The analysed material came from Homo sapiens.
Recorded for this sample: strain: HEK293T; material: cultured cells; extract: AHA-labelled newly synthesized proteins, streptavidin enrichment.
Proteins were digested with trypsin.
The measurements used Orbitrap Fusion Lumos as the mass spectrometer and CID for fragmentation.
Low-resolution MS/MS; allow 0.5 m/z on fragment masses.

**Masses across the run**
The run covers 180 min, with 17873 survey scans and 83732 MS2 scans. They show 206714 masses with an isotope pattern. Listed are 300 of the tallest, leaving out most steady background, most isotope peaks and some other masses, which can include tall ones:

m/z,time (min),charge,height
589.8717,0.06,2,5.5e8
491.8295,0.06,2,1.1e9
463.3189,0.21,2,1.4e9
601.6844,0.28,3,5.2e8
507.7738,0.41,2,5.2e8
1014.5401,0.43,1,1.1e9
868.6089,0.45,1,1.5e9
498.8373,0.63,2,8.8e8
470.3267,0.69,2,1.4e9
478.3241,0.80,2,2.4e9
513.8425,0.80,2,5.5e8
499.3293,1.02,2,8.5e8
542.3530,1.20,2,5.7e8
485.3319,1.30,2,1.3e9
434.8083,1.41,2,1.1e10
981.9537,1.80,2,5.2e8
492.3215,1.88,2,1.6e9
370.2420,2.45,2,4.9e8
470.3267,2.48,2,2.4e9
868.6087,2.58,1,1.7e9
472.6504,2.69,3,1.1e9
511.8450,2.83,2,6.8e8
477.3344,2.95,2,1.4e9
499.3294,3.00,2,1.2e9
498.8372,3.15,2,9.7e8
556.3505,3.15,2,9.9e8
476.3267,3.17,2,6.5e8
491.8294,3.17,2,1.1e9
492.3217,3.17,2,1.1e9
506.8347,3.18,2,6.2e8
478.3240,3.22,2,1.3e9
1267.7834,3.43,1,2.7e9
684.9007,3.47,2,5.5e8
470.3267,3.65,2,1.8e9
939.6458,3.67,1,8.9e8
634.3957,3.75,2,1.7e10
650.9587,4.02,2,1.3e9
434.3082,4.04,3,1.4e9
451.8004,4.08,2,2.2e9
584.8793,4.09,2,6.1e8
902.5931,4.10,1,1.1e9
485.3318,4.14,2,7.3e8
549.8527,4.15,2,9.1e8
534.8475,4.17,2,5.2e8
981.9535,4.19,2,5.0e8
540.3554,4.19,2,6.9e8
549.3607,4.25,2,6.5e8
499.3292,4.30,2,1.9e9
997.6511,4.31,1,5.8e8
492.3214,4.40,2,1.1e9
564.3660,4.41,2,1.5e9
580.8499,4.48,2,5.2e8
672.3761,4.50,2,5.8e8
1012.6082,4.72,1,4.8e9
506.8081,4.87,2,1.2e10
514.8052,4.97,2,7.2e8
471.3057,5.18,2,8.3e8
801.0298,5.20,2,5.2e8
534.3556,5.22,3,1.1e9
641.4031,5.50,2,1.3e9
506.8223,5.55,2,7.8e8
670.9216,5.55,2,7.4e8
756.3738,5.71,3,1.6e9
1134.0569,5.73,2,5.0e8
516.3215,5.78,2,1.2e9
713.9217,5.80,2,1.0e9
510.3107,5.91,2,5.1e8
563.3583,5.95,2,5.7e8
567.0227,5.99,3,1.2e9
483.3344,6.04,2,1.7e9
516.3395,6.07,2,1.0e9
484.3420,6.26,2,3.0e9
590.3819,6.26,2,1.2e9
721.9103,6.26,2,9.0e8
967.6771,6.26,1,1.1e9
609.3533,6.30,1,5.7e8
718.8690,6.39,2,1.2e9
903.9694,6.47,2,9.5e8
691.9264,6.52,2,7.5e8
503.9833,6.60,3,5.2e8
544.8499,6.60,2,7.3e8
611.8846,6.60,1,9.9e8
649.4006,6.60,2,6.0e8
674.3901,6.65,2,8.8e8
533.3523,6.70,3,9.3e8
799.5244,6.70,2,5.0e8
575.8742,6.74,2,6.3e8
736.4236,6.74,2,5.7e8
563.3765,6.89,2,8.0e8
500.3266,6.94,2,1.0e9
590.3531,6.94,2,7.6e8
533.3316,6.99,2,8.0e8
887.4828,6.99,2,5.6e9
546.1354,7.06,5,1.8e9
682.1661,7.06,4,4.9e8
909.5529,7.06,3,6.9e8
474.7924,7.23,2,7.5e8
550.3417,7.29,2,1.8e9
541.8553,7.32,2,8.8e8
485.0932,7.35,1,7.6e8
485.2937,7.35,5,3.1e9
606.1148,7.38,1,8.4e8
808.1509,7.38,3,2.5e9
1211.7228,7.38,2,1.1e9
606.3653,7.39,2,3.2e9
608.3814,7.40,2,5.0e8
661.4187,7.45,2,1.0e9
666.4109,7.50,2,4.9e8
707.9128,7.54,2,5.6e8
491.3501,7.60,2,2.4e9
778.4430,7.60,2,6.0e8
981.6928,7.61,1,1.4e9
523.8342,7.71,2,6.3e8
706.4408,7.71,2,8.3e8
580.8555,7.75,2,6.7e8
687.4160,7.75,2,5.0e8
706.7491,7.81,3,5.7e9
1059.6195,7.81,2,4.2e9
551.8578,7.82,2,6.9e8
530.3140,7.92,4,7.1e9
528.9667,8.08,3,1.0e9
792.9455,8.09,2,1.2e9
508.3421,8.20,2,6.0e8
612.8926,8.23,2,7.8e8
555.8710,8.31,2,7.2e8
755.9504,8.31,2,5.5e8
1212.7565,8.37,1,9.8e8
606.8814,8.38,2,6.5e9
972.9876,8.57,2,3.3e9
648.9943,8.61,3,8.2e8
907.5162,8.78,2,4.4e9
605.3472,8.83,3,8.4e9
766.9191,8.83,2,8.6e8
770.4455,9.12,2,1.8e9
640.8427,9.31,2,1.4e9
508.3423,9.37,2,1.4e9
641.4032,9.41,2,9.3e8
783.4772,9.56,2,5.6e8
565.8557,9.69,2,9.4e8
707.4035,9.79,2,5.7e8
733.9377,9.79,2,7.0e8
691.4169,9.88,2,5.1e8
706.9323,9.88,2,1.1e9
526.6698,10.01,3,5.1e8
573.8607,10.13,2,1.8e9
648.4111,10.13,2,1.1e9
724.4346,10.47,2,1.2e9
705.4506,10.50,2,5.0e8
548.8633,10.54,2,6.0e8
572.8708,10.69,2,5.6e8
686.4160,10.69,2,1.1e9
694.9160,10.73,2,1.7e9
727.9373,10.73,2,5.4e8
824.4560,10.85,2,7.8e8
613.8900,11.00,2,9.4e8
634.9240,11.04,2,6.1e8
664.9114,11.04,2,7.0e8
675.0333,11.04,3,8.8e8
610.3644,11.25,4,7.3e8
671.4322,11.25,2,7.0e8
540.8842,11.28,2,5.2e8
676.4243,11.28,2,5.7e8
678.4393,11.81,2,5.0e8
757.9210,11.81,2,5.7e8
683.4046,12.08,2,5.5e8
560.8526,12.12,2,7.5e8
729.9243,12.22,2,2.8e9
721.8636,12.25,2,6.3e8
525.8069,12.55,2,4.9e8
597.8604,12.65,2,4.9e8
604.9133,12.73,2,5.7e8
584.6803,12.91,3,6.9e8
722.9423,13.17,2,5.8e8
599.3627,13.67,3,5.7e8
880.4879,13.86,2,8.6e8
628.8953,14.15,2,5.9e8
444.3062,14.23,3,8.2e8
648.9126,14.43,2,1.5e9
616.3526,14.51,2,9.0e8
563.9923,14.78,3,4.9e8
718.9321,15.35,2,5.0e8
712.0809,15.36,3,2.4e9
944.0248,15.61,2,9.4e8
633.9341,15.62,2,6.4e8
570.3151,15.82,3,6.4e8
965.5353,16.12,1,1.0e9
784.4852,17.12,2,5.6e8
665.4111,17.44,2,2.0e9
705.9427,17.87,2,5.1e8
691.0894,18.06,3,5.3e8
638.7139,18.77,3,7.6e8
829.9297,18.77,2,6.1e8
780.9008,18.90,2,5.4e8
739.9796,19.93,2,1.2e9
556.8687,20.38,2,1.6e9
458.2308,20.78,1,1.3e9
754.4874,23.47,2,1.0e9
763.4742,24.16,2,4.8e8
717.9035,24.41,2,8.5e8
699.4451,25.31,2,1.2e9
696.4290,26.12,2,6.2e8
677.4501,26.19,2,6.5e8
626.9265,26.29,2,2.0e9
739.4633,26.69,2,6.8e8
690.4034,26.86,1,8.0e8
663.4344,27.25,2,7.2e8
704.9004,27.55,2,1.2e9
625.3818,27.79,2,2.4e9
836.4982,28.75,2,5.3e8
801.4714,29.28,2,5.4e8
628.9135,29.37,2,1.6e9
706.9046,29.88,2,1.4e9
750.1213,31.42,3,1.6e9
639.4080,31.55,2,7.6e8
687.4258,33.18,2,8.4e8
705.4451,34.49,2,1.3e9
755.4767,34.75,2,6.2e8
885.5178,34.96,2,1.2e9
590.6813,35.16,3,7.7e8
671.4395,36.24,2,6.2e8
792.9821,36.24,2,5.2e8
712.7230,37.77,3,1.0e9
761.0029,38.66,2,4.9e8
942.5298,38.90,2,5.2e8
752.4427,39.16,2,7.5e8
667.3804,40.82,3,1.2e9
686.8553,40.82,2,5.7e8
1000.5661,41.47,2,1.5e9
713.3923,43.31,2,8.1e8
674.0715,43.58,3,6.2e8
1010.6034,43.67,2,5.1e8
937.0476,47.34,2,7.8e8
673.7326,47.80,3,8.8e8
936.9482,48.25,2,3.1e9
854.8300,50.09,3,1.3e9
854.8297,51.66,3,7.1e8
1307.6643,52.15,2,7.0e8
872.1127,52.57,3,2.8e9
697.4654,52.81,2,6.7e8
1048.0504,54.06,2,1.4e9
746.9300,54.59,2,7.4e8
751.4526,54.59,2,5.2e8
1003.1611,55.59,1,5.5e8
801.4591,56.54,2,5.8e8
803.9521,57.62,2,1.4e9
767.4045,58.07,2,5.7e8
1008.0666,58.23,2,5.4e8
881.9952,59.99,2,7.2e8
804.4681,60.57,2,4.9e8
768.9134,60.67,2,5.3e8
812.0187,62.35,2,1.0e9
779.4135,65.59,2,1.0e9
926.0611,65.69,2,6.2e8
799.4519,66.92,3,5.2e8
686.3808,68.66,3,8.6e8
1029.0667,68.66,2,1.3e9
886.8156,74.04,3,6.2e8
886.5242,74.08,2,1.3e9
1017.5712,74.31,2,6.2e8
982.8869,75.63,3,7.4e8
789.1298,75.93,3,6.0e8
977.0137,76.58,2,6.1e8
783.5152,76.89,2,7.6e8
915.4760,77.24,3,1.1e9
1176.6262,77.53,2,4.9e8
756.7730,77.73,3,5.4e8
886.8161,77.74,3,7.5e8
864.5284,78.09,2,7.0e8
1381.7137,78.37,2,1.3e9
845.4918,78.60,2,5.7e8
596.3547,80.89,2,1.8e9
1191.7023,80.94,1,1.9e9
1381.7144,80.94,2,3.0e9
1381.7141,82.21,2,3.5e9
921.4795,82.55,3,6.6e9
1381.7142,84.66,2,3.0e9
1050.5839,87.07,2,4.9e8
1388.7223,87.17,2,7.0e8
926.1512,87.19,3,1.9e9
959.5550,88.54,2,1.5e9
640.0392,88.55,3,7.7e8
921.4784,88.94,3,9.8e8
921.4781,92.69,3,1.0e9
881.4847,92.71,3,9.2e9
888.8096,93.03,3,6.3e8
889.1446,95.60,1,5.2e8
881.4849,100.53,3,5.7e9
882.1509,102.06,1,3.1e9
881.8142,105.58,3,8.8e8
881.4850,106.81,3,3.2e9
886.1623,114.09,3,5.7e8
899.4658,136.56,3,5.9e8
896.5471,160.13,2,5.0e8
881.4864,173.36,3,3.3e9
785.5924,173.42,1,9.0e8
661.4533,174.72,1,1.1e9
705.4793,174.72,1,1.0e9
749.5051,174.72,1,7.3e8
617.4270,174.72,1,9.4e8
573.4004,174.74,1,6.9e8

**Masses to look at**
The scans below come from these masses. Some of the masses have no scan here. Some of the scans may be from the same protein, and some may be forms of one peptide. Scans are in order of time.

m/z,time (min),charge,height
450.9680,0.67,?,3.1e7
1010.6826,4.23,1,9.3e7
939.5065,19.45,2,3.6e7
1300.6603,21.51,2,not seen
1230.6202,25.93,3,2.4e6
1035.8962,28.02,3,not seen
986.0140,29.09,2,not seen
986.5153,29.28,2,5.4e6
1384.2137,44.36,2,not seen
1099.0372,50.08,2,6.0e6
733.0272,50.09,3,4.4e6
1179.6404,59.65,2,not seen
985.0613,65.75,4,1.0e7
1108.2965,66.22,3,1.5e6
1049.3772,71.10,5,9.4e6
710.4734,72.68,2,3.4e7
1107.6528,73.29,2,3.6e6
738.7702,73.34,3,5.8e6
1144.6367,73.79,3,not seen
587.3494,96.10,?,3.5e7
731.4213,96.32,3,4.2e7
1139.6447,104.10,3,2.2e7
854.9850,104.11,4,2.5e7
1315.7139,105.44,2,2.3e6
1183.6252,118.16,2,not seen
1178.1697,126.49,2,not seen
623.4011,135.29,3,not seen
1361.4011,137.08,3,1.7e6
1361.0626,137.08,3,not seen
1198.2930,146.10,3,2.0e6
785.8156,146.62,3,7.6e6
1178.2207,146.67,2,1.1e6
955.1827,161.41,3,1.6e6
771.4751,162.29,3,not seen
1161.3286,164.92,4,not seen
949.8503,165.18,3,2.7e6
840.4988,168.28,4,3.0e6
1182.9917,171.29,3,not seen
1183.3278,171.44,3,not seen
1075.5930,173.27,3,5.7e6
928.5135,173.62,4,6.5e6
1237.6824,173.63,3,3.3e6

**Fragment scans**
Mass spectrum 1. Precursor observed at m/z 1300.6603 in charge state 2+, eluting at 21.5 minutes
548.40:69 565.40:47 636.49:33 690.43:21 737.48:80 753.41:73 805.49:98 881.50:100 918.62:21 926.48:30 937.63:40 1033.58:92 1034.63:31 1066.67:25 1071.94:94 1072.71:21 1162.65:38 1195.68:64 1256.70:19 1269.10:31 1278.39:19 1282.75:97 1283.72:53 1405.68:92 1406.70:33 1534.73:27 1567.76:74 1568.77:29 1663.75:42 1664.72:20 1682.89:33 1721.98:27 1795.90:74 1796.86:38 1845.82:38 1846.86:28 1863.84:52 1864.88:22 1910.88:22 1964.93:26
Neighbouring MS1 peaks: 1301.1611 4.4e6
Proposed sequence: (+304.21)-GGTVADLDEQDEETVTAGGK(+304.21)
Estimated confidence: 99%
Matched peaks: y3 (565.40), y4 (636.49), y5 (737.48), y7 (937.63), y8 (1066.67), y9 (1195.68), y12 (1567.76), y13 (1682.89), y14 (1795.90), y15 (1910.88), b5 (690.43), b6 (805.49), b7 (918.62), b8 (1033.58), b9 (1162.65), b11 (1405.68), b12 (1534.73), b13 (1663.75), b15 (1863.84), b16 (1964.93), y3-17 (548.40), b8 iso1 (1034.63), b11 iso1 (1406.70), y12 iso1 (1568.77), b13 iso1 (1664.72), y14 iso1 (1796.86), b15 iso1 (1864.88)

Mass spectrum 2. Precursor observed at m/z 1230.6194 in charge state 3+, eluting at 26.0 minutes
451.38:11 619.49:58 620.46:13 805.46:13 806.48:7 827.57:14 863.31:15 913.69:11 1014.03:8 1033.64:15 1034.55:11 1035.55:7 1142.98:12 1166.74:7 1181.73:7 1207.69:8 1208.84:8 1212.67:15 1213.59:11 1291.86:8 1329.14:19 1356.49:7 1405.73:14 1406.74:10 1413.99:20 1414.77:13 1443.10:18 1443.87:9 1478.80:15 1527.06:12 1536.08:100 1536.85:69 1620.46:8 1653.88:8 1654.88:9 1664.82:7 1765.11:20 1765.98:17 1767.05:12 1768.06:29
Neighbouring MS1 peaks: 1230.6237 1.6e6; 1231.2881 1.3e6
Proposed sequence: (+304.21)-GGTVADLDEQ(+0.98)DEETVTAGGK(+304.21)EDEDPAK(+304.21)
Estimated confidence: 50%
Matched peaks: y1 (451.38), y10 (1653.88), y10(2+) (827.57), y12(2+) (913.69), y14(2+) (1014.03), y16(2+) (1142.98), y19(2+) (1329.14), y21(2+) (1443.10), b6 (805.46), b8 (1033.64), b10 (1291.86), b13 (1664.82), b23(2+) (1478.80), b26(2+) (1620.46), y3 or b4 (619.49), y11(2+) or y5 (863.31), y23(2+) or b24(2+) (1536.08), b6 iso1 (806.48), b8 iso1 (1034.55), y10 iso1 (1654.88)

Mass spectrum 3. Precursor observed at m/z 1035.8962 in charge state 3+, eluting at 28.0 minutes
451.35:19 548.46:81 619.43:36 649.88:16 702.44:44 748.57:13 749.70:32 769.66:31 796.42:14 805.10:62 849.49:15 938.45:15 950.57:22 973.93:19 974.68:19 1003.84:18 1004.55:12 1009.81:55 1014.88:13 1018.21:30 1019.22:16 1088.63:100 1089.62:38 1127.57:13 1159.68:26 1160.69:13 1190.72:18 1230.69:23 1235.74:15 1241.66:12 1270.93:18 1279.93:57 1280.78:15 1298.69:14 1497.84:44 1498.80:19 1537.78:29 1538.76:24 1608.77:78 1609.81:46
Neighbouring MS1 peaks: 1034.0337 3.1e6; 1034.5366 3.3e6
Proposed sequence: (+304.21)-PSAAAPQAENGPAAAPAVAAPAATEAPK(+304.21)
Estimated confidence: 99%
Matched peaks: y1 (451.35), y2 (548.46), y3 (619.43), y4 (748.57), y5 (849.49), y8 (1088.63), y9 (1159.68), y10 (1230.69), y13 (1497.84), y13(2+) (749.70), b5 (702.44), b9 (1127.57), b10 (1241.66), b11 (1298.69), b11(2+) (649.88), b14 (1537.78), b14(2+) (769.66), b15 (1608.77), b15(2+) (805.10), b18(2+) (938.45), b19(2+) (973.93), b20(2+) (1009.81), b26(2+) (1279.93), b26-18(2+) (1270.93), y8 iso1 (1089.62), y9 iso1 (1160.69), y13 iso1 (1498.80), b14 iso1 (1538.76), b15 iso1 (1609.81)

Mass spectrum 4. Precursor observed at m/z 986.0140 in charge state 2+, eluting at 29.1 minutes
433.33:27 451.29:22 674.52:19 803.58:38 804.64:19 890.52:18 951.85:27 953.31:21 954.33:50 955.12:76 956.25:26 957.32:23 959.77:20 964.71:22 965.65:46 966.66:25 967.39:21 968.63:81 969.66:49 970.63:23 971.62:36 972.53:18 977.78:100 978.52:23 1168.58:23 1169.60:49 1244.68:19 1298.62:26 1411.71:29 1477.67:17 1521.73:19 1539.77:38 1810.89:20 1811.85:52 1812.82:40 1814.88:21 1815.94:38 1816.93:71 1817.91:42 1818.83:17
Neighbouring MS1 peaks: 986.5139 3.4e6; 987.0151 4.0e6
Proposed sequence: (+304.21)-QQLESVSNGWTVYR
Estimated confidence: 90%
Matched peaks: y10 (1168.58), b1 (433.33), b3 (674.52), b4 (803.58), b5 (890.52), y13-17 (1521.73), b6-18 (971.62), b4 iso1 (804.64)

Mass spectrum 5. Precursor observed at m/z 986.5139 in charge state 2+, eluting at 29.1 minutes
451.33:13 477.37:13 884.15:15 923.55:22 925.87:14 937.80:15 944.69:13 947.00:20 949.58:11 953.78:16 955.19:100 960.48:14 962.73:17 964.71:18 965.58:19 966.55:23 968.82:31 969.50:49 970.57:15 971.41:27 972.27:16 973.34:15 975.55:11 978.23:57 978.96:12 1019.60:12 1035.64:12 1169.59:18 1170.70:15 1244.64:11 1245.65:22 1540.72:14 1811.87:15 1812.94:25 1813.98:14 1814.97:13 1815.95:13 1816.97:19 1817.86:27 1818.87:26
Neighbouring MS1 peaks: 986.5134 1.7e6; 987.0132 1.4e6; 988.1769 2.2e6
Proposed sequence: (+304.21)-QQLESVSN(+0.98)GWTVYR
Estimated confidence: 20%
Other possibilities: (+304.21)-PEGSEPPGFPTSGPRR (confidence 15%); (+304.21)-QQLESVSNGWTVYR with an M+1 precursor (confidence 10%)
Matched peaks under the best match: y10 (1169.59), b6-18 (971.41), b6-18 iso1 (972.27), y10 iso1 (1170.70)

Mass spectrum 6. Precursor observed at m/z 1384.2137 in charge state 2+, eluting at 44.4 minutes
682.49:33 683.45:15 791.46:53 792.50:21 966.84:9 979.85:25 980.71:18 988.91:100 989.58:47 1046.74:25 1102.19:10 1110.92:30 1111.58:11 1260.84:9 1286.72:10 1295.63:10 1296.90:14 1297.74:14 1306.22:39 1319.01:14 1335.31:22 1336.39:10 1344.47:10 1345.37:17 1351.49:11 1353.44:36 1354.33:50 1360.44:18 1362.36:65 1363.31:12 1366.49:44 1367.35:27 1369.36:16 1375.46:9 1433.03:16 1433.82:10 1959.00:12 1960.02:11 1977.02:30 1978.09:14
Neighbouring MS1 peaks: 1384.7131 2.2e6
Proposed sequence: (+304.21)-LEEDISSSMTN(+0.98)STAASRPPVTLR
Estimated confidence: 40%
Other possibilities: (+304.21)-LEEDISSSMTNSTAASRPPVTLR with an M+1 precursor (confidence 15%)
Matched peaks under the best match: y6 (682.49), y19 (1977.02), y19(2+) (988.91), y20(2+) (1046.74), y21(2+) (1110.92), b4 (791.46), b9 (1296.90), y19-18 (1959.00), y21-18(2+) (1102.19), precursor-18(2+) (1375.46), y6 iso1 (683.45), b4 iso1 (792.50), y19-18 iso1 (1960.02), y19 iso1 (1978.09)

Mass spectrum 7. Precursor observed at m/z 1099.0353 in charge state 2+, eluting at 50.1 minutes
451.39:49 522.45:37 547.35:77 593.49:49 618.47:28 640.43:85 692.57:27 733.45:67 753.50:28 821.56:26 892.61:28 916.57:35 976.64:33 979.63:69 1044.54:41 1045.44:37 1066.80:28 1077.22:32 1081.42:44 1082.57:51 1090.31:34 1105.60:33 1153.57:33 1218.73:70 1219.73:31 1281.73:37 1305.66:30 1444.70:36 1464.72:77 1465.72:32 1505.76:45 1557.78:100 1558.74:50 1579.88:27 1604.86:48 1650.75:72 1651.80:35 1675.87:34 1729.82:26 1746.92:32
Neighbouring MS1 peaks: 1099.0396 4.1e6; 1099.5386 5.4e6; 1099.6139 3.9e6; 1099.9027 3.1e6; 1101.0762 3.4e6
Proposed sequence: (+304.21)-YGDLYQASFDADSATLR
Estimated confidence: 99%
Matched peaks: y5 (547.35), y7 (733.45), y10 (1082.57), y11 (1153.57), y12 (1281.73), y13 (1444.70), y14 (1557.78), y16 (1729.82), b3 (640.43), b4 (753.50), b5 (916.57), b6 (1044.54), b10 (1464.72), b12 (1650.75), precursor-18(2+) (1090.31), b10 iso1 (1465.72), y14 iso1 (1558.74), b12 iso1 (1651.80)

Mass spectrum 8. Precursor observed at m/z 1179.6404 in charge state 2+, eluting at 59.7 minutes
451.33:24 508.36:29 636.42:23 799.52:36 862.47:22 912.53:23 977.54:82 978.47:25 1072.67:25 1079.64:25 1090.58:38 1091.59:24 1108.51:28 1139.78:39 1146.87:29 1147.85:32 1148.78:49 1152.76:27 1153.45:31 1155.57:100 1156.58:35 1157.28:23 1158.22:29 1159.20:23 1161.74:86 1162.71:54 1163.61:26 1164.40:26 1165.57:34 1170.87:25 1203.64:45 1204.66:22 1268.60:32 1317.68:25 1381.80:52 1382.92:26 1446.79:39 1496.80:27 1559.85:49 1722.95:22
Proposed sequence: (+304.21)-QTEQADLINELYQGK(+304.21)
Estimated confidence: 99%
Matched peaks: y1 (451.33), y2 (508.36), y3 (636.42), y4 (799.52), y5 (912.53), y7 (1155.57), y8 (1268.60), y9 (1381.80), y10 (1496.80), b5 (862.47), b6 (977.54), b7 (1090.58), b8 (1203.64), b9 (1317.68), b10 (1446.79), b11 (1559.85), b12 (1722.95), b7-18 (1072.67), precursor-18(2+) (1170.87), b6 iso1 (978.47), b7 iso1 (1091.59), y7 iso1 (1156.58), b8 iso1 (1204.66), y9 iso1 (1382.92)

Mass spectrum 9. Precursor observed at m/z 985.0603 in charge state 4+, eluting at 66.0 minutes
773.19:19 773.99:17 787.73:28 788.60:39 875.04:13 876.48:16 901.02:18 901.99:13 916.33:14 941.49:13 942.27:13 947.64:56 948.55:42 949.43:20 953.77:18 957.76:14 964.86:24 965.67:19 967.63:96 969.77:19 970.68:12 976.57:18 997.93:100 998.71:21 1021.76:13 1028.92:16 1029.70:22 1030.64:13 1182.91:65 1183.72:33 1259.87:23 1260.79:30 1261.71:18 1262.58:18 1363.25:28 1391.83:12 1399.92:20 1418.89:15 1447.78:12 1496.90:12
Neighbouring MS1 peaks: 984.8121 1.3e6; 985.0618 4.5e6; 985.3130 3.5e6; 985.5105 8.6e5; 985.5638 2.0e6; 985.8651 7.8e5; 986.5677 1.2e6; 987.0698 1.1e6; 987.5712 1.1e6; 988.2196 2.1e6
Proposed sequence: unknown

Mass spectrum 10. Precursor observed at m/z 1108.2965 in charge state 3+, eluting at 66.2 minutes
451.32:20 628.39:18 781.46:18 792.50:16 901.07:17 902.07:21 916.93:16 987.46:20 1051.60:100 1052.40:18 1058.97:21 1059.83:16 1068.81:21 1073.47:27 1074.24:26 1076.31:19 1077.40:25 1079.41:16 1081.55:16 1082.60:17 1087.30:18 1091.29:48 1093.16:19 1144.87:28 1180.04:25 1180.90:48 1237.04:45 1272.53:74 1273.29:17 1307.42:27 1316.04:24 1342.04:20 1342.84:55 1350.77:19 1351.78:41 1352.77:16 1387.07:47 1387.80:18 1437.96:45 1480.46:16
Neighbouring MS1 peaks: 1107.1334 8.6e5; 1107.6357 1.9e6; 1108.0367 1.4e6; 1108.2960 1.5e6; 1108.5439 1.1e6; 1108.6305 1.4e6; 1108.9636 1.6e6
Proposed sequence: (+304.21)-K(+304.21)VEHEISEGNVATAAAAALASAATK(+304.21)
Estimated confidence: 60%
Matched peaks: y1 (451.32), y5 (781.46), b15(2+) (1073.47), b22(2+) (1350.77), b22(3+) (901.07), b18(2+) or y22(2+) (1180.04)

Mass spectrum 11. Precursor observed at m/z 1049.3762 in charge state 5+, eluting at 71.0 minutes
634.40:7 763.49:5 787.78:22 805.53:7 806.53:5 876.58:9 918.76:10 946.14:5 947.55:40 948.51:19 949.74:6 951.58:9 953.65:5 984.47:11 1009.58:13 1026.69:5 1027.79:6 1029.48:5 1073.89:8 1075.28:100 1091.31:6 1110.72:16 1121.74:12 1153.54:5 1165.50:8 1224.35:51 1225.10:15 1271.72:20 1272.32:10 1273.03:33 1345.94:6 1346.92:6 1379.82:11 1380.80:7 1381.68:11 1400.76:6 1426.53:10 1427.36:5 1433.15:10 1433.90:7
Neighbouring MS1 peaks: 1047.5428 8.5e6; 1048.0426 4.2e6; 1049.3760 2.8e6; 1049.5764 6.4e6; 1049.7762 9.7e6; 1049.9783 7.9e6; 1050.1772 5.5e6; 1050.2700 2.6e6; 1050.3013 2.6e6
Proposed sequence: (+304.21)-LTDELAPPK(+304.21)PPLPEGEVPPPRPPPPEEK(+304.21)DEEFPEQK(+304.21)
Estimated confidence: 90%
Matched peaks: y4 (805.53), y19(2+) (1426.53), y19(3+) (951.58), y20(3+) (984.47), y24(3+) (1121.74), y27(3+) (1224.35), y29(3+) (1400.76), y30(3+) (1433.15), b3 (634.40), b4 (763.49), b5 (876.58), b6 (947.55), b9(2+) (787.78), b7-18 (1026.69), y4 iso1 (806.53), b6 iso1 (948.51)

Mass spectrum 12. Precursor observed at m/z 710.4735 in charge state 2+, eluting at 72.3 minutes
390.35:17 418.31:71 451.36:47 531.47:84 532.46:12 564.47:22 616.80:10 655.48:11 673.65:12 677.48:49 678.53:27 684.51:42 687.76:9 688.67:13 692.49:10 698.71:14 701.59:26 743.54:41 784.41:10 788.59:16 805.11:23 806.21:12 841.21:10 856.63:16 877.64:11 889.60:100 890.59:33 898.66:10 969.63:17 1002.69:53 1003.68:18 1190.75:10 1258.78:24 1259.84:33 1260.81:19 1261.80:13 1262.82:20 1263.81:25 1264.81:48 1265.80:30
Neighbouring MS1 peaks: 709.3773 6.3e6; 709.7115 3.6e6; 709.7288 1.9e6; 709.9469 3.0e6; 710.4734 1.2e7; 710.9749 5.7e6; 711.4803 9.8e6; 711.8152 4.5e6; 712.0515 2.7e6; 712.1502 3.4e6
Proposed sequence: (+304.21)-ILPDILK(+304.21)
Estimated confidence: 95%
Matched peaks: y1 (451.36), y2 (564.47), y3 (677.48), y5 (889.60), y6 (1002.69), b1 (418.31), b2 (531.47), b4 (743.54), b5 (856.63), b6 (969.63), a1 (390.35), precursor-18(2+) (701.59), b2 iso1 (532.46), y3 iso1 (678.53), y5 iso1 (890.59), y6 iso1 (1003.68)

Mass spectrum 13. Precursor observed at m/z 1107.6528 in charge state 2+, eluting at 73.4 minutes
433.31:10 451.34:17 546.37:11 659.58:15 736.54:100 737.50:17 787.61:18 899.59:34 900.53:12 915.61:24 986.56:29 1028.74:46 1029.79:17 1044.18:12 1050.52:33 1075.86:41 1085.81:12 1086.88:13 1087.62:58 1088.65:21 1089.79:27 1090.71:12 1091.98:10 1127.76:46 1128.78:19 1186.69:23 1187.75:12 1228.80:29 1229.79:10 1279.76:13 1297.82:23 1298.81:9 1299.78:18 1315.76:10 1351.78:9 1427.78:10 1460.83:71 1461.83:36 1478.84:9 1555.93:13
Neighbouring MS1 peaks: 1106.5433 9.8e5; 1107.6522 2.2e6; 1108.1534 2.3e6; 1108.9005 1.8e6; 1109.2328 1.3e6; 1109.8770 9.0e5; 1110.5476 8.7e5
Proposed sequence: (+304.21)-QLLQQLVTSYPSTK(+304.21)
Estimated confidence: 99%
Matched peaks: y1 (451.34), y4 (736.54), y5 (899.59), y6 (986.56), y7 (1087.62), y8 (1186.69), y9 (1299.78), y10 (1427.78), y11 (1555.93), b1 (433.31), b2 (546.37), b3 (659.58), b4 (787.61), b5 (915.61), b6 (1028.74), b7 (1127.76), b8 (1228.80), b9 (1315.76), b10 (1478.84), b9-18 (1297.82), b10-18 (1460.83), y4 iso1 (737.50), y5 iso1 (900.53), b6 iso1 (1029.79), y7 iso1 (1088.65), b7 iso1 (1128.78), y8 iso1 (1187.75), b8 iso1 (1229.79), b10-18 iso1 (1461.83)

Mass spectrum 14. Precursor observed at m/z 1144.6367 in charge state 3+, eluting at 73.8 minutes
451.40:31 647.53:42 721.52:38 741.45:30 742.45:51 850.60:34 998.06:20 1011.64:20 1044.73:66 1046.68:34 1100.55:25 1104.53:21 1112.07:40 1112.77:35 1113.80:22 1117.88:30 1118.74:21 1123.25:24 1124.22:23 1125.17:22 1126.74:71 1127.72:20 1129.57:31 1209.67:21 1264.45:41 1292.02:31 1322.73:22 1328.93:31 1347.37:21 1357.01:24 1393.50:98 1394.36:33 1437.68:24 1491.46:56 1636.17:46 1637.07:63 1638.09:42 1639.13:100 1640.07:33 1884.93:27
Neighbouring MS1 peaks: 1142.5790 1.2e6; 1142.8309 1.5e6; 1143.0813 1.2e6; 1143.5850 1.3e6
Proposed sequence: (+304.21)-TVTDEPVYIDLTLSENK(+304.21)EEPVK(+304.21)
Estimated confidence: 90%
Matched peaks: y1 (451.40), y3 (647.53), y12(2+) (998.06), y14(2+) (1112.07), y17(2+) (1292.02), b4 (721.52), b5 (850.60), b7 (1046.68), b8 (1209.67), b9 (1322.73), b10 (1437.68), b17(2+) (1264.45), b18(2+) (1328.93), b19(2+) (1393.50), b21(2+) (1491.46), y18-18(2+) (1347.37)

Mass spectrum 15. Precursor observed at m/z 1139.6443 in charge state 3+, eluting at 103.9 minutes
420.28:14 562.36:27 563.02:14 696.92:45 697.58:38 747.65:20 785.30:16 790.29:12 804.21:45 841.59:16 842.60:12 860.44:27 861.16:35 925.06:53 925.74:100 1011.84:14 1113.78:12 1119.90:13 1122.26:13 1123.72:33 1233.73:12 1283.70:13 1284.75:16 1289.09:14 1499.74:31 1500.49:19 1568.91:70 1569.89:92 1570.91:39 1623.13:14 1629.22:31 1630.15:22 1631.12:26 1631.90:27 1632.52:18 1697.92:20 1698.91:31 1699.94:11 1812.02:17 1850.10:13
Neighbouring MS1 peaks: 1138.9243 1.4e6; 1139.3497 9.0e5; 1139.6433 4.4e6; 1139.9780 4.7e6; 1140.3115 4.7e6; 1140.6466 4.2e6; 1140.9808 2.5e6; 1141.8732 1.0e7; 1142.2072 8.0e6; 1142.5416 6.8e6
Proposed sequence: (+304.21)-DGTLK(+304.21)PGDTIIEPTSGNTGIGLALAAAVR
Estimated confidence: 90%
Matched peaks: y9 (841.59), y11 (1011.84), y14 (1283.70), y17 (1568.91), y17(2+) (785.30), y18 (1697.92), y28(2+) (1499.74), b1 (420.28), b5 (1123.72), b5(2+) (562.36), b8(2+) (696.92), b9(2+) (747.65), b10(2+) (804.21), b11(2+) (860.44), b12(2+) (925.06), b20(2+) (1289.09)

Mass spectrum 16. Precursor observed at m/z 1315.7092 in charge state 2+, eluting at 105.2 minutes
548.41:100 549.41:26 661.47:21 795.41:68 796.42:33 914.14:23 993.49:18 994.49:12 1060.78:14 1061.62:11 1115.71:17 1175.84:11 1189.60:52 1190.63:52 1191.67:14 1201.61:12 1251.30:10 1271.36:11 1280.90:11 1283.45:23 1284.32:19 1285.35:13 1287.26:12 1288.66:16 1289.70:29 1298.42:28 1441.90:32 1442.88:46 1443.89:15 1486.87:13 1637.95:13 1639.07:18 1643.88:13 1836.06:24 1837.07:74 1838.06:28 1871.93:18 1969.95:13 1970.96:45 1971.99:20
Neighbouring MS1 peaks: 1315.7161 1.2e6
Proposed sequence: (+304.21)-DMEDPTPVPNIEEVVLPK(+304.21)
Estimated confidence: 90%
Matched peaks: y2 (548.41), y3 (661.47), y10 (1441.90), y12 (1637.95), y14 (1836.06), b4 (795.41), b6 (993.49), b8 (1189.60), b15 (1969.95), y2 iso1 (549.41), b4 iso1 (796.42), b6 iso1 (994.49)

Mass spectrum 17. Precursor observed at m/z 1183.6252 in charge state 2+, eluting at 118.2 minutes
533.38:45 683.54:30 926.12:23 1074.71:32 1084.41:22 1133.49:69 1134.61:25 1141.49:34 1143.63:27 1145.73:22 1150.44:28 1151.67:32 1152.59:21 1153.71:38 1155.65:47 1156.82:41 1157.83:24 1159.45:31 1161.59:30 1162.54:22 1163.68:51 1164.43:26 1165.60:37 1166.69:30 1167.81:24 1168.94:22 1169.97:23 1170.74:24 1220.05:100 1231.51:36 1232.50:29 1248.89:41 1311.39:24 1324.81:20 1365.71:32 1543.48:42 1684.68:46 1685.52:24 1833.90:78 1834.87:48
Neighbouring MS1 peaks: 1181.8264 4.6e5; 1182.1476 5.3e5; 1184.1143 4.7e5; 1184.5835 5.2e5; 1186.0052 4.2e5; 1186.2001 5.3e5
Proposed sequence: (+304.21)-LDPFQEVVLESSSVDELR
Estimated confidence: 60%
Matched peaks: y16 (1833.90), b2 (533.38), b7 (1133.49)

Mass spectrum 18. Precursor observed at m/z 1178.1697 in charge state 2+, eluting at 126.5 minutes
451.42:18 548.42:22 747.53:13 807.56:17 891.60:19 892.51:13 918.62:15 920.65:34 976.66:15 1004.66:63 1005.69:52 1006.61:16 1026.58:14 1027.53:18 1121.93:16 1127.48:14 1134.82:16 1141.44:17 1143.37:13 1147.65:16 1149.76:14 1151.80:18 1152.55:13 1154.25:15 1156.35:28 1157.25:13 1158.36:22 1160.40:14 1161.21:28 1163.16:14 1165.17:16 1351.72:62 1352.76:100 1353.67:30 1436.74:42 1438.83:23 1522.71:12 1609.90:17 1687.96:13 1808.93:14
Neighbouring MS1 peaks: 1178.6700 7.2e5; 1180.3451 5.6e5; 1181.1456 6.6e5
Proposed sequence: (+304.21)-LSEISGIPLDDIEFAK(+304.21)
Estimated confidence: 90%
Matched peaks: y1 (451.42), y6 (1026.58), y9 (1351.72), b4 (747.53), b6 (891.60), b7 (1004.66), a7 (976.66), b6 iso1 (892.51), b7 iso1 (1005.69)

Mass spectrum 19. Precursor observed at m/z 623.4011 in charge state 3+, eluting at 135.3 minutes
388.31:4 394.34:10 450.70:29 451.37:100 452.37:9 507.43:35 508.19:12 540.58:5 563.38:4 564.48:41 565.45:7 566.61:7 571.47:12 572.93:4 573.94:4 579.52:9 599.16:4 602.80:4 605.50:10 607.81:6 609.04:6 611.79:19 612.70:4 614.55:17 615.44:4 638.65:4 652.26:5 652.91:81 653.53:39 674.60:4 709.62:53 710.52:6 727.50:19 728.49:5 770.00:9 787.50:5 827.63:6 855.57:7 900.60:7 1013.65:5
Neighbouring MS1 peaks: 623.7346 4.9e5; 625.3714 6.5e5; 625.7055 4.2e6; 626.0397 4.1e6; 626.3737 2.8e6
Proposed sequence: (+304.21)-QIQLLLQYLK(+304.21)
Estimated confidence: 99%
Matched peaks: y1 (451.37), y2 (564.48), y3 (727.50), y4 (855.57), b3 (674.60), b4 (787.50), b4(2+) (394.34), b5 (900.60), b5(2+) (450.70), b6 (1013.65), b6(2+) (507.43), b7(2+) (571.47), b8(2+) (652.91), b9(2+) (709.62), y1 iso1 (452.37), y2 iso1 (565.45), y3 iso1 (728.49)

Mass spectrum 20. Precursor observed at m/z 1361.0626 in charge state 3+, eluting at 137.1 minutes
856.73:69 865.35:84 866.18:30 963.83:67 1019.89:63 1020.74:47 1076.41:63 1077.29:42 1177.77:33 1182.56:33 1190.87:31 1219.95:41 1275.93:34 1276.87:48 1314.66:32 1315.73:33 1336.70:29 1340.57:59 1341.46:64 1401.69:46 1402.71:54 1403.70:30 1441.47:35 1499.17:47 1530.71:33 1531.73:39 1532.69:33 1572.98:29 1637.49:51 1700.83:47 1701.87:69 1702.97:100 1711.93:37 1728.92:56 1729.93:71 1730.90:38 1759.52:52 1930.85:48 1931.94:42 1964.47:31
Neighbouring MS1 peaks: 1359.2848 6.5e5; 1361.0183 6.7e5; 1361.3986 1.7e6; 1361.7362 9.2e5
Proposed sequence: (+304.21)-GK(+304.21)EDLQTN(+0.98)SFPVLLTQGLESNDFEMLNK(+304.21)
Estimated confidence: 40%
Other possibilities: (+304.21)-GK(+304.21)EDLQ(+0.98)TNSFPVLLTQGLESNDFEMLNK(+304.21) (confidence 30%); (+304.21)-GK(+304.21)EDLQTNSFPVLLTQGLESNDFEMLNK(+304.21) with an M+1 precursor (confidence 5%)
Matched peaks under the best match: y8 (1314.66), y9 (1401.69), y10 (1530.71), y12 (1700.83), b10 (1729.93), b12(2+) (963.83), b14(2+) (1076.41), b17(2+) (1219.95), b19(2+) (1340.57), b21(2+) (1441.47), b22(2+) (1499.17), b10-18 (1711.93), y8 iso1 (1315.73), b10 iso1 (1730.90)

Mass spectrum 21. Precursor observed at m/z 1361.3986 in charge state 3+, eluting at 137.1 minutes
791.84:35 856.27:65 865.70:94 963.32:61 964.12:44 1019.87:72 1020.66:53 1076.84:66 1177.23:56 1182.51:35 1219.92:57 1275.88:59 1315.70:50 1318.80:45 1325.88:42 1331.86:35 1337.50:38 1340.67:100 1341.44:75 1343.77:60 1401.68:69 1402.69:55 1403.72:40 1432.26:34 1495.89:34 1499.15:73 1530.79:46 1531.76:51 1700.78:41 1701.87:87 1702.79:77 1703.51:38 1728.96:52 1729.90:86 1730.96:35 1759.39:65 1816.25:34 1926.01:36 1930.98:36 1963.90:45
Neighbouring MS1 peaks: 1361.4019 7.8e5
Proposed sequence: (+304.21)-GK(+304.21)EDLQTN(+0.98)SFPVLLTQGLESNDFEMLNK(+304.21) with an M+1 precursor
Estimated confidence: 45%
Other possibilities: (+304.21)-GK(+304.21)EDLQTNSFPVLLTQGLESN(+0.98)DFEMLNK(+304.21) with an M+1 precursor (confidence 15%); (+304.21)-GK(+304.21)EDLQ(+0.98)TNSFPVLLTQGLESNDFEMLNK(+304.21) with an M+1 precursor (confidence 15%)
Matched peaks under the best match: y9 (1401.68), y10 (1530.79), y12 (1700.78), b8 (1495.89), b9(2+) (791.84), b10 (1729.90), b10(2+) (865.70), b12 (1926.01), b14(2+) (1076.84), b17(2+) (1219.92), b19(2+) (1340.67), b22(2+) (1499.15), b26(2+) (1759.39), b27(2+) (1816.25), y9 iso1 (1402.69), y10 iso1 (1531.76), b10 iso1 (1730.96)

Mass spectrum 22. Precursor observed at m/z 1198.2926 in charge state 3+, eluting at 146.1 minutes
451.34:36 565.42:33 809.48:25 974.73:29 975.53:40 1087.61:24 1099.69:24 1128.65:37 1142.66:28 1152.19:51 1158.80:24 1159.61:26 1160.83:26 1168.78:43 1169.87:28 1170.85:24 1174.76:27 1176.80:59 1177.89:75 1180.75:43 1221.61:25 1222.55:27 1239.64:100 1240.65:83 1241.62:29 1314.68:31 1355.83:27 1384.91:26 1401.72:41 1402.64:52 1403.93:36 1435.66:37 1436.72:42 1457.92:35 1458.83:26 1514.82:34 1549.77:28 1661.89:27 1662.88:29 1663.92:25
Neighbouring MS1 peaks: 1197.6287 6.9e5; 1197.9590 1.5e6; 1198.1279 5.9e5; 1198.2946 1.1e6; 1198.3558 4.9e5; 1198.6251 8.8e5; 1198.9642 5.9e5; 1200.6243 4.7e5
Proposed sequence: (+304.21)-EDLQTNSFPVLLTQGLESNDFEMLNK(+304.21) with an M+2 precursor
Estimated confidence: 70%
Other possibilities: (+304.21)-EDLQTN(+0.98)SFPVLLTQGLESNDFEMLNK(+304.21) with an M+1 precursor (confidence 10%)
Matched peaks under the best match: y1 (451.34), y2 (565.42), y4 (809.48), y8 (1314.68), y9 (1401.72), y18(2+) (1176.80), b8 (1239.64), b10 (1435.66), b12 (1661.89), b15(2+) (974.73), b8-18 (1221.61), b8-17 (1222.55), b8 iso1 (1240.65), b12 iso1 (1662.88)

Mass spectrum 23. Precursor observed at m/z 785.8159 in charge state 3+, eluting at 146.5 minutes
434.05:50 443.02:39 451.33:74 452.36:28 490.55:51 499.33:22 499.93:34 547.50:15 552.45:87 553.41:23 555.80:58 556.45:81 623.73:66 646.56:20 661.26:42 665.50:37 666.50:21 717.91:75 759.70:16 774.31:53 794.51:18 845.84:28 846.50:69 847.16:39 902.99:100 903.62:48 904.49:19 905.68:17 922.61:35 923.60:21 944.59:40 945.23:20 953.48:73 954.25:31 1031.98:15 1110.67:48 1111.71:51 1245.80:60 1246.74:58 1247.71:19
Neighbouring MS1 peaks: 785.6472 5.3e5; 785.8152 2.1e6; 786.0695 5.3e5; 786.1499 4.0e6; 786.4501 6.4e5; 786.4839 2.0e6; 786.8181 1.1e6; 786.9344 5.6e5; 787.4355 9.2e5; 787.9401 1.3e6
Proposed sequence: (+304.21)-MPLHTIIPLLQELTK(+304.21)
Estimated confidence: 99%
Matched peaks: y1 (451.33), y2 (552.45), y3 (665.50), y4 (794.51), y5 (922.61), y8 (1245.80), y8(2+) (623.73), b3 (646.56), b5(2+) (443.02), b6(2+) (499.33), b7 (1110.67), b7(2+) (555.80), b9(2+) (661.26), b10(2+) (717.91), b12(2+) (846.50), b14(2+) (953.48), y1 iso1 (452.36), y2 iso1 (553.41), y3 iso1 (666.50), y5 iso1 (923.60), y8 iso1 (1246.74)

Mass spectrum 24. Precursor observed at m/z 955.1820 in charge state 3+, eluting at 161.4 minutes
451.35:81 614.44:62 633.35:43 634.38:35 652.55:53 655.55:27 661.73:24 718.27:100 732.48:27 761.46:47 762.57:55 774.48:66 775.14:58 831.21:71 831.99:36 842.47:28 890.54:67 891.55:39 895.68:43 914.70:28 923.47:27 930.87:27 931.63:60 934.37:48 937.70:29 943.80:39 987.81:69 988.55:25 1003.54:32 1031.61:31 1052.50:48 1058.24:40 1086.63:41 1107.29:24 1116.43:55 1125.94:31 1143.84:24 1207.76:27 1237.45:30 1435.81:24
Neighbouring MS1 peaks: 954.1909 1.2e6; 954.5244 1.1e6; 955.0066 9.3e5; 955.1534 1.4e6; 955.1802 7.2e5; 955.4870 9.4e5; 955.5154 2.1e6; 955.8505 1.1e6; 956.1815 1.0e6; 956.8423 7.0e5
Proposed sequence: (+304.21)-EWTEQETLLLLEALEM(+15.99)YK(+304.21)
Estimated confidence: 90%
Matched peaks: y1 (451.35), y2 (614.44), y3 (761.46), y4 (890.54), y5 (1003.54), y13(2+) (943.80), b9(2+) (718.27), b10(2+) (774.48), b11(2+) (831.21), b12(2+) (895.68), b13(2+) (930.87), b14(2+) (987.81), b15(2+) (1052.50), b16(2+) (1125.94), y4 iso1 (891.55)

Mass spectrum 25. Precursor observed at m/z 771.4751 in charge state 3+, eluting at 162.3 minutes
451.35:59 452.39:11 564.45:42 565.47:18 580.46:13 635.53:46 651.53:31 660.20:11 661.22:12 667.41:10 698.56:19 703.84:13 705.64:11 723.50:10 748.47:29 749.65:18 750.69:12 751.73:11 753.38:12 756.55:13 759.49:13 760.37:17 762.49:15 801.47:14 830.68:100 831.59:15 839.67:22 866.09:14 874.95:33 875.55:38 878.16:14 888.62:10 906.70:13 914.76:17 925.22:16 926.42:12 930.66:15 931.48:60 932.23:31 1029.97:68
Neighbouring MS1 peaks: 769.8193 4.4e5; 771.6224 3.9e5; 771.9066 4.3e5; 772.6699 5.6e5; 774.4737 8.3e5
Proposed sequence: (+304.21)-LGMLSVLSTLSGTIAIK(+304.21)
Estimated confidence: 90%
Matched peaks: y1 (451.35), y2 (564.45), y3 (635.53), y4 (748.47), y6 (906.70), b14(2+) (839.67), b15(2+) (874.95), b16(2+) (931.48), b10-18(2+) (651.53), b12-18(2+) (723.50), b14-18(2+) (830.68), b15-18(2+) (866.09), y1 iso1 (452.39), y2 iso1 (565.47), y4 iso1 (749.65)

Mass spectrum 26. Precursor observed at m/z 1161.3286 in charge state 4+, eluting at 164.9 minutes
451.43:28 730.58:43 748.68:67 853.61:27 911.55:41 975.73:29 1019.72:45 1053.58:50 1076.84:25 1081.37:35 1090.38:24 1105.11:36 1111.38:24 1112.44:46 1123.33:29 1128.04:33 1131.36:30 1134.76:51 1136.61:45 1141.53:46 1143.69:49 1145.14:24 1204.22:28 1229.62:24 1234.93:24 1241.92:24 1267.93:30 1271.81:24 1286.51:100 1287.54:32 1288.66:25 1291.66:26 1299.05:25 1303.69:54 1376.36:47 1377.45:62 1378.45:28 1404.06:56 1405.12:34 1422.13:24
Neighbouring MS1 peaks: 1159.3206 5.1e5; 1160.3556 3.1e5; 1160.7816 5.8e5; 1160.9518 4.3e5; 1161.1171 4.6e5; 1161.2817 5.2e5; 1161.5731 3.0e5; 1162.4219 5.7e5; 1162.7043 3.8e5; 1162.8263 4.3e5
Proposed sequence: (+304.21)-QLAIPLYDMEATFAEYEEWSEDPIPESVIQNYNK(+304.21) with an M+1 precursor
Estimated confidence: 45%
Other possibilities: (+304.21)-QLAIPLYDMEATFAEYEEWSEDPIPESVIQN(+0.98)YNK(+304.21) (confidence 10%)
Matched peaks under the best match: y1 (451.43), y10(2+) (748.68), y12(2+) (853.61), y14(2+) (975.73), b4 (730.58), b17-18(2+) (1136.61)

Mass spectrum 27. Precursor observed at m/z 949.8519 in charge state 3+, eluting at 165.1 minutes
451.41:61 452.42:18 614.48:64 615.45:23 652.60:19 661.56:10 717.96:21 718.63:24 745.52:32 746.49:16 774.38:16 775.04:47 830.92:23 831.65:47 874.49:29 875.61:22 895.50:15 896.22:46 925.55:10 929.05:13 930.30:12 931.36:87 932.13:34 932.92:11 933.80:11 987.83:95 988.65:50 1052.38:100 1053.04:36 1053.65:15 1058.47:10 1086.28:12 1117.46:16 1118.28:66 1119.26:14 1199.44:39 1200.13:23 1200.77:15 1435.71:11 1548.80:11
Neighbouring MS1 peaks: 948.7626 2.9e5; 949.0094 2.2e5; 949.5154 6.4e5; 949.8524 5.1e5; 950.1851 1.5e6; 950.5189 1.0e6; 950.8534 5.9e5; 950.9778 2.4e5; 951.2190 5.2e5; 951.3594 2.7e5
Compared with scan 24, this peptide measures about 15.99 Da lighter. The peaks in common include scan 24's b10(2+), b11(2+), b12(2+), b13(2+), b14(2+), b15(2+), y1 and y2. Moved by the same mass, divided by the ion's charge: scan 24's b16(2+) to 1117.46, y3 to 745.52, y4 to 874.49.
Proposed sequence: (+304.21)-EWTEQETLLLLEALEMYK(+304.21)
Estimated confidence: 90%
Matched peaks: y1 (451.41), y2 (614.48), y3 (745.52), y4 (874.49), b8(2+) (661.56), b9(2+) (717.96), b10(2+) (774.38), b11(2+) (830.92), b12(2+) (895.50), b13(2+) (931.36), b14(2+) (987.83), b15(2+) (1052.38), b16(2+) (1117.46), b17(2+) (1199.44), y1 iso1 (452.42), y2 iso1 (615.45), y3 iso1 (746.49)

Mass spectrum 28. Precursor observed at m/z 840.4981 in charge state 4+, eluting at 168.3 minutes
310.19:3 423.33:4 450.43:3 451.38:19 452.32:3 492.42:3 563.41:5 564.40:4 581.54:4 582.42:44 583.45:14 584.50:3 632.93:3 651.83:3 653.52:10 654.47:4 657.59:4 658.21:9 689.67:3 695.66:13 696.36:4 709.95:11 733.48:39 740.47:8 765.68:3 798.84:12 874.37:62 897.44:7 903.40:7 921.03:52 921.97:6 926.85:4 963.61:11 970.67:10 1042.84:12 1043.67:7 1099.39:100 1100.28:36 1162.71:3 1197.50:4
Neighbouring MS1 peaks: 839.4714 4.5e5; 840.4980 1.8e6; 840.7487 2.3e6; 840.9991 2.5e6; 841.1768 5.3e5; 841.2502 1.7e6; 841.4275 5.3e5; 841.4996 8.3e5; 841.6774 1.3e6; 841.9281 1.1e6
Proposed sequence: (+304.21)-VM(+15.99)LVNSMNTVK(+304.21)ELLPVLISAMK(+304.21)
Estimated confidence: 45%
Other possibilities: (+304.21)-VMLVNSM(+15.99)NTVK(+304.21)ELLPVLISAMK(+304.21) (confidence 45%)
Matched peaks under the best match: y1 (451.38), y2 (582.42), y3 (653.52), y4 (740.47), y8 (1162.71), b13(2+) (1042.84), b14(2+) (1099.39), b16(2+) (1197.50), y1 iso1 (452.32), y2 iso1 (583.45), y3 iso1 (654.47)

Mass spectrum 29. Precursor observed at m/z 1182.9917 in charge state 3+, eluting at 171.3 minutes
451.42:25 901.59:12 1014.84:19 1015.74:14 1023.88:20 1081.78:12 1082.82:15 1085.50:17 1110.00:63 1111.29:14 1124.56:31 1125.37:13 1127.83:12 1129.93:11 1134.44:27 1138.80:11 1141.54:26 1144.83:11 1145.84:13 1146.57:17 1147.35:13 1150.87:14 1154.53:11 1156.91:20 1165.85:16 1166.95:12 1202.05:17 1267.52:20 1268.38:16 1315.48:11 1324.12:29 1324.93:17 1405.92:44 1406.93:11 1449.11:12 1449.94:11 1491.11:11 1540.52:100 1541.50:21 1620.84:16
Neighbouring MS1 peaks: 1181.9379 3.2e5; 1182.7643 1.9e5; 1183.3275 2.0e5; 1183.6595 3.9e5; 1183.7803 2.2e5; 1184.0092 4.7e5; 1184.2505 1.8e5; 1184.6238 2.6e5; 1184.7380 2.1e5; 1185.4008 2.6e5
Proposed sequence: (+304.21)-SEAVGMSNQTDLLALGTAVGSILLYSTVK(+304.21)
Estimated confidence: 60%
Matched peaks: y5 (901.59), y6 (1014.84), y7 (1127.83), b21(2+) (1154.53), b23(2+) (1267.52), b24(2+) (1324.12), b26(2+) (1449.11), y1 or y5(2+) (451.42), y6 iso1 (1015.74)

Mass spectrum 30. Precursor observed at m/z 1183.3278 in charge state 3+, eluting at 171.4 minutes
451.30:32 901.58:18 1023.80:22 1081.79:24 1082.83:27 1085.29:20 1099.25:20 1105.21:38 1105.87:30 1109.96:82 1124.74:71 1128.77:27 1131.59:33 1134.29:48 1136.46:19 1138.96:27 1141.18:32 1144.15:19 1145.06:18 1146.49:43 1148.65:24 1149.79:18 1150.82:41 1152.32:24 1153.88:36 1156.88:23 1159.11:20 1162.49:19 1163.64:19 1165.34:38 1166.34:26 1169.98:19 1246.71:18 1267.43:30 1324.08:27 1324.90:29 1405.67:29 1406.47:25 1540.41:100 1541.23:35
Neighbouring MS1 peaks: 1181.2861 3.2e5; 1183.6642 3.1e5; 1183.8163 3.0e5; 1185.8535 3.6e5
Proposed sequence: (+304.21)-SEAVGMSNQTDLLALGTAVGSILLYSTVK(+304.21) with an M+1 precursor
Estimated confidence: 55%
Other possibilities: (+304.21)-SEAVGMSN(+0.98)QTDLLALGTAVGSILLYSTVK(+304.21) (confidence 5%)
Matched peaks under the best match: y1 (451.30), y5 (901.58), y20(2+) (1169.98), b21(2+) (1153.88), b23(2+) (1267.43), b24(2+) (1324.08), b25(2+) (1405.67), b18-18(2+) (1023.80)

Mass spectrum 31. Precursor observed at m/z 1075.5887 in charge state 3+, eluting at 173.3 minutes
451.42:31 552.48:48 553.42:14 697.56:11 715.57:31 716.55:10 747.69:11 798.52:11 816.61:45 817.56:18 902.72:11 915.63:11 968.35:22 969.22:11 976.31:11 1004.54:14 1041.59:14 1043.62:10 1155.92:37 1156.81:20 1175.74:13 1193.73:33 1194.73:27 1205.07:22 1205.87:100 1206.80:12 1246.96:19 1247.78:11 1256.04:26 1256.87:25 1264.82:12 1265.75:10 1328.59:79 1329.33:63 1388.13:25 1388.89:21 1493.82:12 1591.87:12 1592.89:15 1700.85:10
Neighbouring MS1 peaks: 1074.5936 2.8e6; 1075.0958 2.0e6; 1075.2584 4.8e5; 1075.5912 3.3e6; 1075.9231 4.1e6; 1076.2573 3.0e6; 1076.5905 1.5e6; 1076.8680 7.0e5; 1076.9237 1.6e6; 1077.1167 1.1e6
Proposed sequence: (+304.21)-GILEYLTVAEVVETMEDLVTYTK(+304.21)
Estimated confidence: 90%
Matched peaks: y1 (451.42), y2 (552.48), y3 (715.57), y4 (816.61), y5 (915.63), b8 (1193.73), b9 (1264.82), b16(2+) (1041.59), b18(2+) (1155.92), b19(2+) (1205.07), b20(2+) (1256.04), b22(2+) (1388.13), y4-18 (798.52), b8-18 (1175.74), b14-18(2+) (902.72), b15-18(2+) (968.35), b21-18(2+) (1328.59), y3-18 or b10(2+) (697.56), b20-18(2+) or b9-18 (1246.96), y2 iso1 (553.42), y3 iso1 (716.55), b8 iso1 (1194.73), b9 iso1 (1265.75)

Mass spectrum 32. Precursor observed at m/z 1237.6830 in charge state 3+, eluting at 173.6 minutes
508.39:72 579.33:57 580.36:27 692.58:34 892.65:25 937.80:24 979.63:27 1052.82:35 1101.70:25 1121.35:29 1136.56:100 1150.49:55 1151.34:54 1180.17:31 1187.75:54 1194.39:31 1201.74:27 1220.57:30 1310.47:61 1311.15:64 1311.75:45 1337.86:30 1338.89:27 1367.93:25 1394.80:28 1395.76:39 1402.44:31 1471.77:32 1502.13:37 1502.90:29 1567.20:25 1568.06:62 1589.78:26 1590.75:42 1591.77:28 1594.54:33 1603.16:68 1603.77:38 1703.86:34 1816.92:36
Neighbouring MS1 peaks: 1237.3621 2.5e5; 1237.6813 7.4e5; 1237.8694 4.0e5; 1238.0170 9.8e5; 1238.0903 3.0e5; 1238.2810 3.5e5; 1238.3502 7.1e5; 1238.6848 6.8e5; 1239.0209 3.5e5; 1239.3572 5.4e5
Proposed sequence: (+304.21)-GFDQAPVVDEAGVILGMVTLGNMLSSLLAGK(+304.21)
Estimated confidence: 90%
Matched peaks: y2 (508.39), y3 (579.33), y4 (692.58), y6 (892.65), y7 (979.63), y10 (1337.86), y11 (1394.80), b13 (1589.78), b21(2+) (1187.75), b23(2+) (1310.47), b28(2+) (1567.20), b8-17 (1101.70), b20-18(2+) (1150.49), y3 iso1 (580.36), y10 iso1 (1338.89)

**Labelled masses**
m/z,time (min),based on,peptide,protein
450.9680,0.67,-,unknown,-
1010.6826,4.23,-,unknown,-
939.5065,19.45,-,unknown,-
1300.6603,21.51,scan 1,(+304.21)-GGTVADLDEQDEETVTAGGK(+304.21),SMARCC1
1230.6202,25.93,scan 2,(+304.21)-GGTVADLDEQ(+0.98)DEETVTAGGK(+304.21)EDEDPAK(+304.21) (uncertain),"SMARCC1, if the peptide is right"
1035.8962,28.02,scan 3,(+304.21)-PSAAAPQAENGPAAAPAVAAPAATEAPK(+304.21),SART3
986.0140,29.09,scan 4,(+304.21)-QQLESVSNGWTVYR,INTS7
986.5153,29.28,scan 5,(+304.21)-QQLESVSN(+0.98)GWTVYR (only a guess),"INTS7, if the peptide is right"
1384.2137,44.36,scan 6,(+304.21)-LEEDISSSMTN(+0.98)STAASRPPVTLR (only a guess),"PCBP2, if the peptide is right"
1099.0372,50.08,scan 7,(+304.21)-YGDLYQASFDADSATLR,INTS7
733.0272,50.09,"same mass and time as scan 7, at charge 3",(+304.21)-YGDLYQASFDADSATLR,INTS7
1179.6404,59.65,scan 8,(+304.21)-QTEQADLINELYQGK(+304.21),USP47
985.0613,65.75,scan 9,unknown,-
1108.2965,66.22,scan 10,(+304.21)-K(+304.21)VEHEISEGNVATAAAAALASAATK(+304.21) (uncertain),"SMARCC1, if the peptide is right"
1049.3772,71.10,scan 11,(+304.21)-LTDELAPPK(+304.21)PPLPEGEVPPPRPPPPEEK(+304.21)DEEFPEQK(+304.21),VCL
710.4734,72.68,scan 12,(+304.21)-ILPDILK(+304.21),CBS
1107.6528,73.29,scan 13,(+304.21)-QLLQQLVTSYPSTK(+304.21),INTS7
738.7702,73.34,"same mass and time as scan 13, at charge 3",(+304.21)-QLLQQLVTSYPSTK(+304.21),INTS7
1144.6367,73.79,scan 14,(+304.21)-TVTDEPVYIDLTLSENK(+304.21)EEPVK(+304.21),WDR43
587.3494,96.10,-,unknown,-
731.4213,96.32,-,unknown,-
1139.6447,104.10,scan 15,(+304.21)-DGTLK(+304.21)PGDTIIEPTSGNTGIGLALAAAVR,CBS
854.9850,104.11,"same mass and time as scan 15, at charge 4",(+304.21)-DGTLK(+304.21)PGDTIIEPTSGNTGIGLALAAAVR,CBS
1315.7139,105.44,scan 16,(+304.21)-DMEDPTPVPNIEEVVLPK(+304.21),SMARCC1
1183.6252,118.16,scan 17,(+304.21)-LDPFQEVVLESSSVDELR (uncertain),"USP47, if the peptide is right"
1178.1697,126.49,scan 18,(+304.21)-LSEISGIPLDDIEFAK(+304.21),USP47
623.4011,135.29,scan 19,(+304.21)-QIQLLLQYLK(+304.21),INTS7
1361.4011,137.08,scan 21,(+304.21)-GK(+304.21)EDLQTN(+0.98)SFPVLLTQGLESNDFEMLNK(+304.21) with an M+1 precursor (only a guess),"WDR43, if the peptide is right"
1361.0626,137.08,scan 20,(+304.21)-GK(+304.21)EDLQTN(+0.98)SFPVLLTQGLESNDFEMLNK(+304.21) (only a guess),"WDR43, if the peptide is right"
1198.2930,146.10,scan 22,(+304.21)-EDLQTNSFPVLLTQGLESNDFEMLNK(+304.21) with an M+2 precursor (uncertain),"WDR43, if the peptide is right"
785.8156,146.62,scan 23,(+304.21)-MPLHTIIPLLQELTK(+304.21),WDR43
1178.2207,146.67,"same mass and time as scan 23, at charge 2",(+304.21)-MPLHTIIPLLQELTK(+304.21),WDR43
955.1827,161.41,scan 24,(+304.21)-EWTEQETLLLLEALEM(+15.99)YK(+304.21),SMARCC1 (or a close relative)
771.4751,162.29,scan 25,(+304.21)-LGMLSVLSTLSGTIAIK(+304.21),INTS7
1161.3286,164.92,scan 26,(+304.21)-QLAIPLYDMEATFAEYEEWSEDPIPESVIQNYNK(+304.21) with an M+1 precursor (only a guess),"SART3, if the peptide is right"
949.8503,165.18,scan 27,(+304.21)-EWTEQETLLLLEALEMYK(+304.21),SMARCC1 (or a close relative)
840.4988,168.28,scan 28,(+304.21)-VM(+15.99)LVNSMNTVK(+304.21)ELLPVLISAMK(+304.21) (site uncertain),VCL
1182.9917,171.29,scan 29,(+304.21)-SEAVGMSNQTDLLALGTAVGSILLYSTVK(+304.21) (uncertain),"WDR43, if the peptide is right"
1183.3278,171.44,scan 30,(+304.21)-SEAVGMSNQTDLLALGTAVGSILLYSTVK(+304.21) with an M+1 precursor (uncertain),"WDR43, if the peptide is right"
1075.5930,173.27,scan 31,(+304.21)-GILEYLTVAEVVETMEDLVTYTK(+304.21),VCL
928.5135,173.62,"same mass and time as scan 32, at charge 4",(+304.21)-GFDQAPVVDEAGVILGMVTLGNMLSSLLAGK(+304.21),CBS
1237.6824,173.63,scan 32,(+304.21)-GFDQAPVVDEAGVILGMVTLGNMLSSLLAGK(+304.21),CBS

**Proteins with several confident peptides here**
- Scans 1, 16, 24 and 27: 3 peptides of SWI/SNF complex subunit SMARCC1 (SMARCC1, Q92922). These scans cover residues 370-387, 402-421 and 622-639 of its 1105 residues. 1 of the peptides could also come from a close relative. Scans 2 and 10 may belong here too.
- Scans 4, 7, 13, 19 and 25: 5 peptides of Integrator complex subunit 7 (INTS7, Q9NVH2). These scans cover residues 216-229, 252-261, 309-325, 515-528 and 685-701 of its 962 residues. Scan 5 may belong here too.
- Scans 8 and 18: 2 peptides of Ubiquitin carboxyl-terminal hydrolase 47 (USP47, Q96K76). These scans cover residues 290-304 and 1259-1274 of its 1375 residues. Scan 17 may belong here too.
- Scans 11, 28 and 31: 3 peptides of Vinculin (VCL, P18206). These scans cover residues 140-162, 189-210 and 854-889 of its 1134 residues.
- Scans 12, 15 and 32: 3 peptides of Cystathionine beta-synthase (CBS, P35520). These scans cover residues 76-82, 133-161 and 442-472 of its 551 residues.
- Scans 14 and 23: 2 peptides of WD repeat-containing protein 43 (WDR43, Q15061). These scans cover residues 265-286 and 497-511 of its 677 residues. Scans 20, 21, 22, 29 and 30 may belong here too.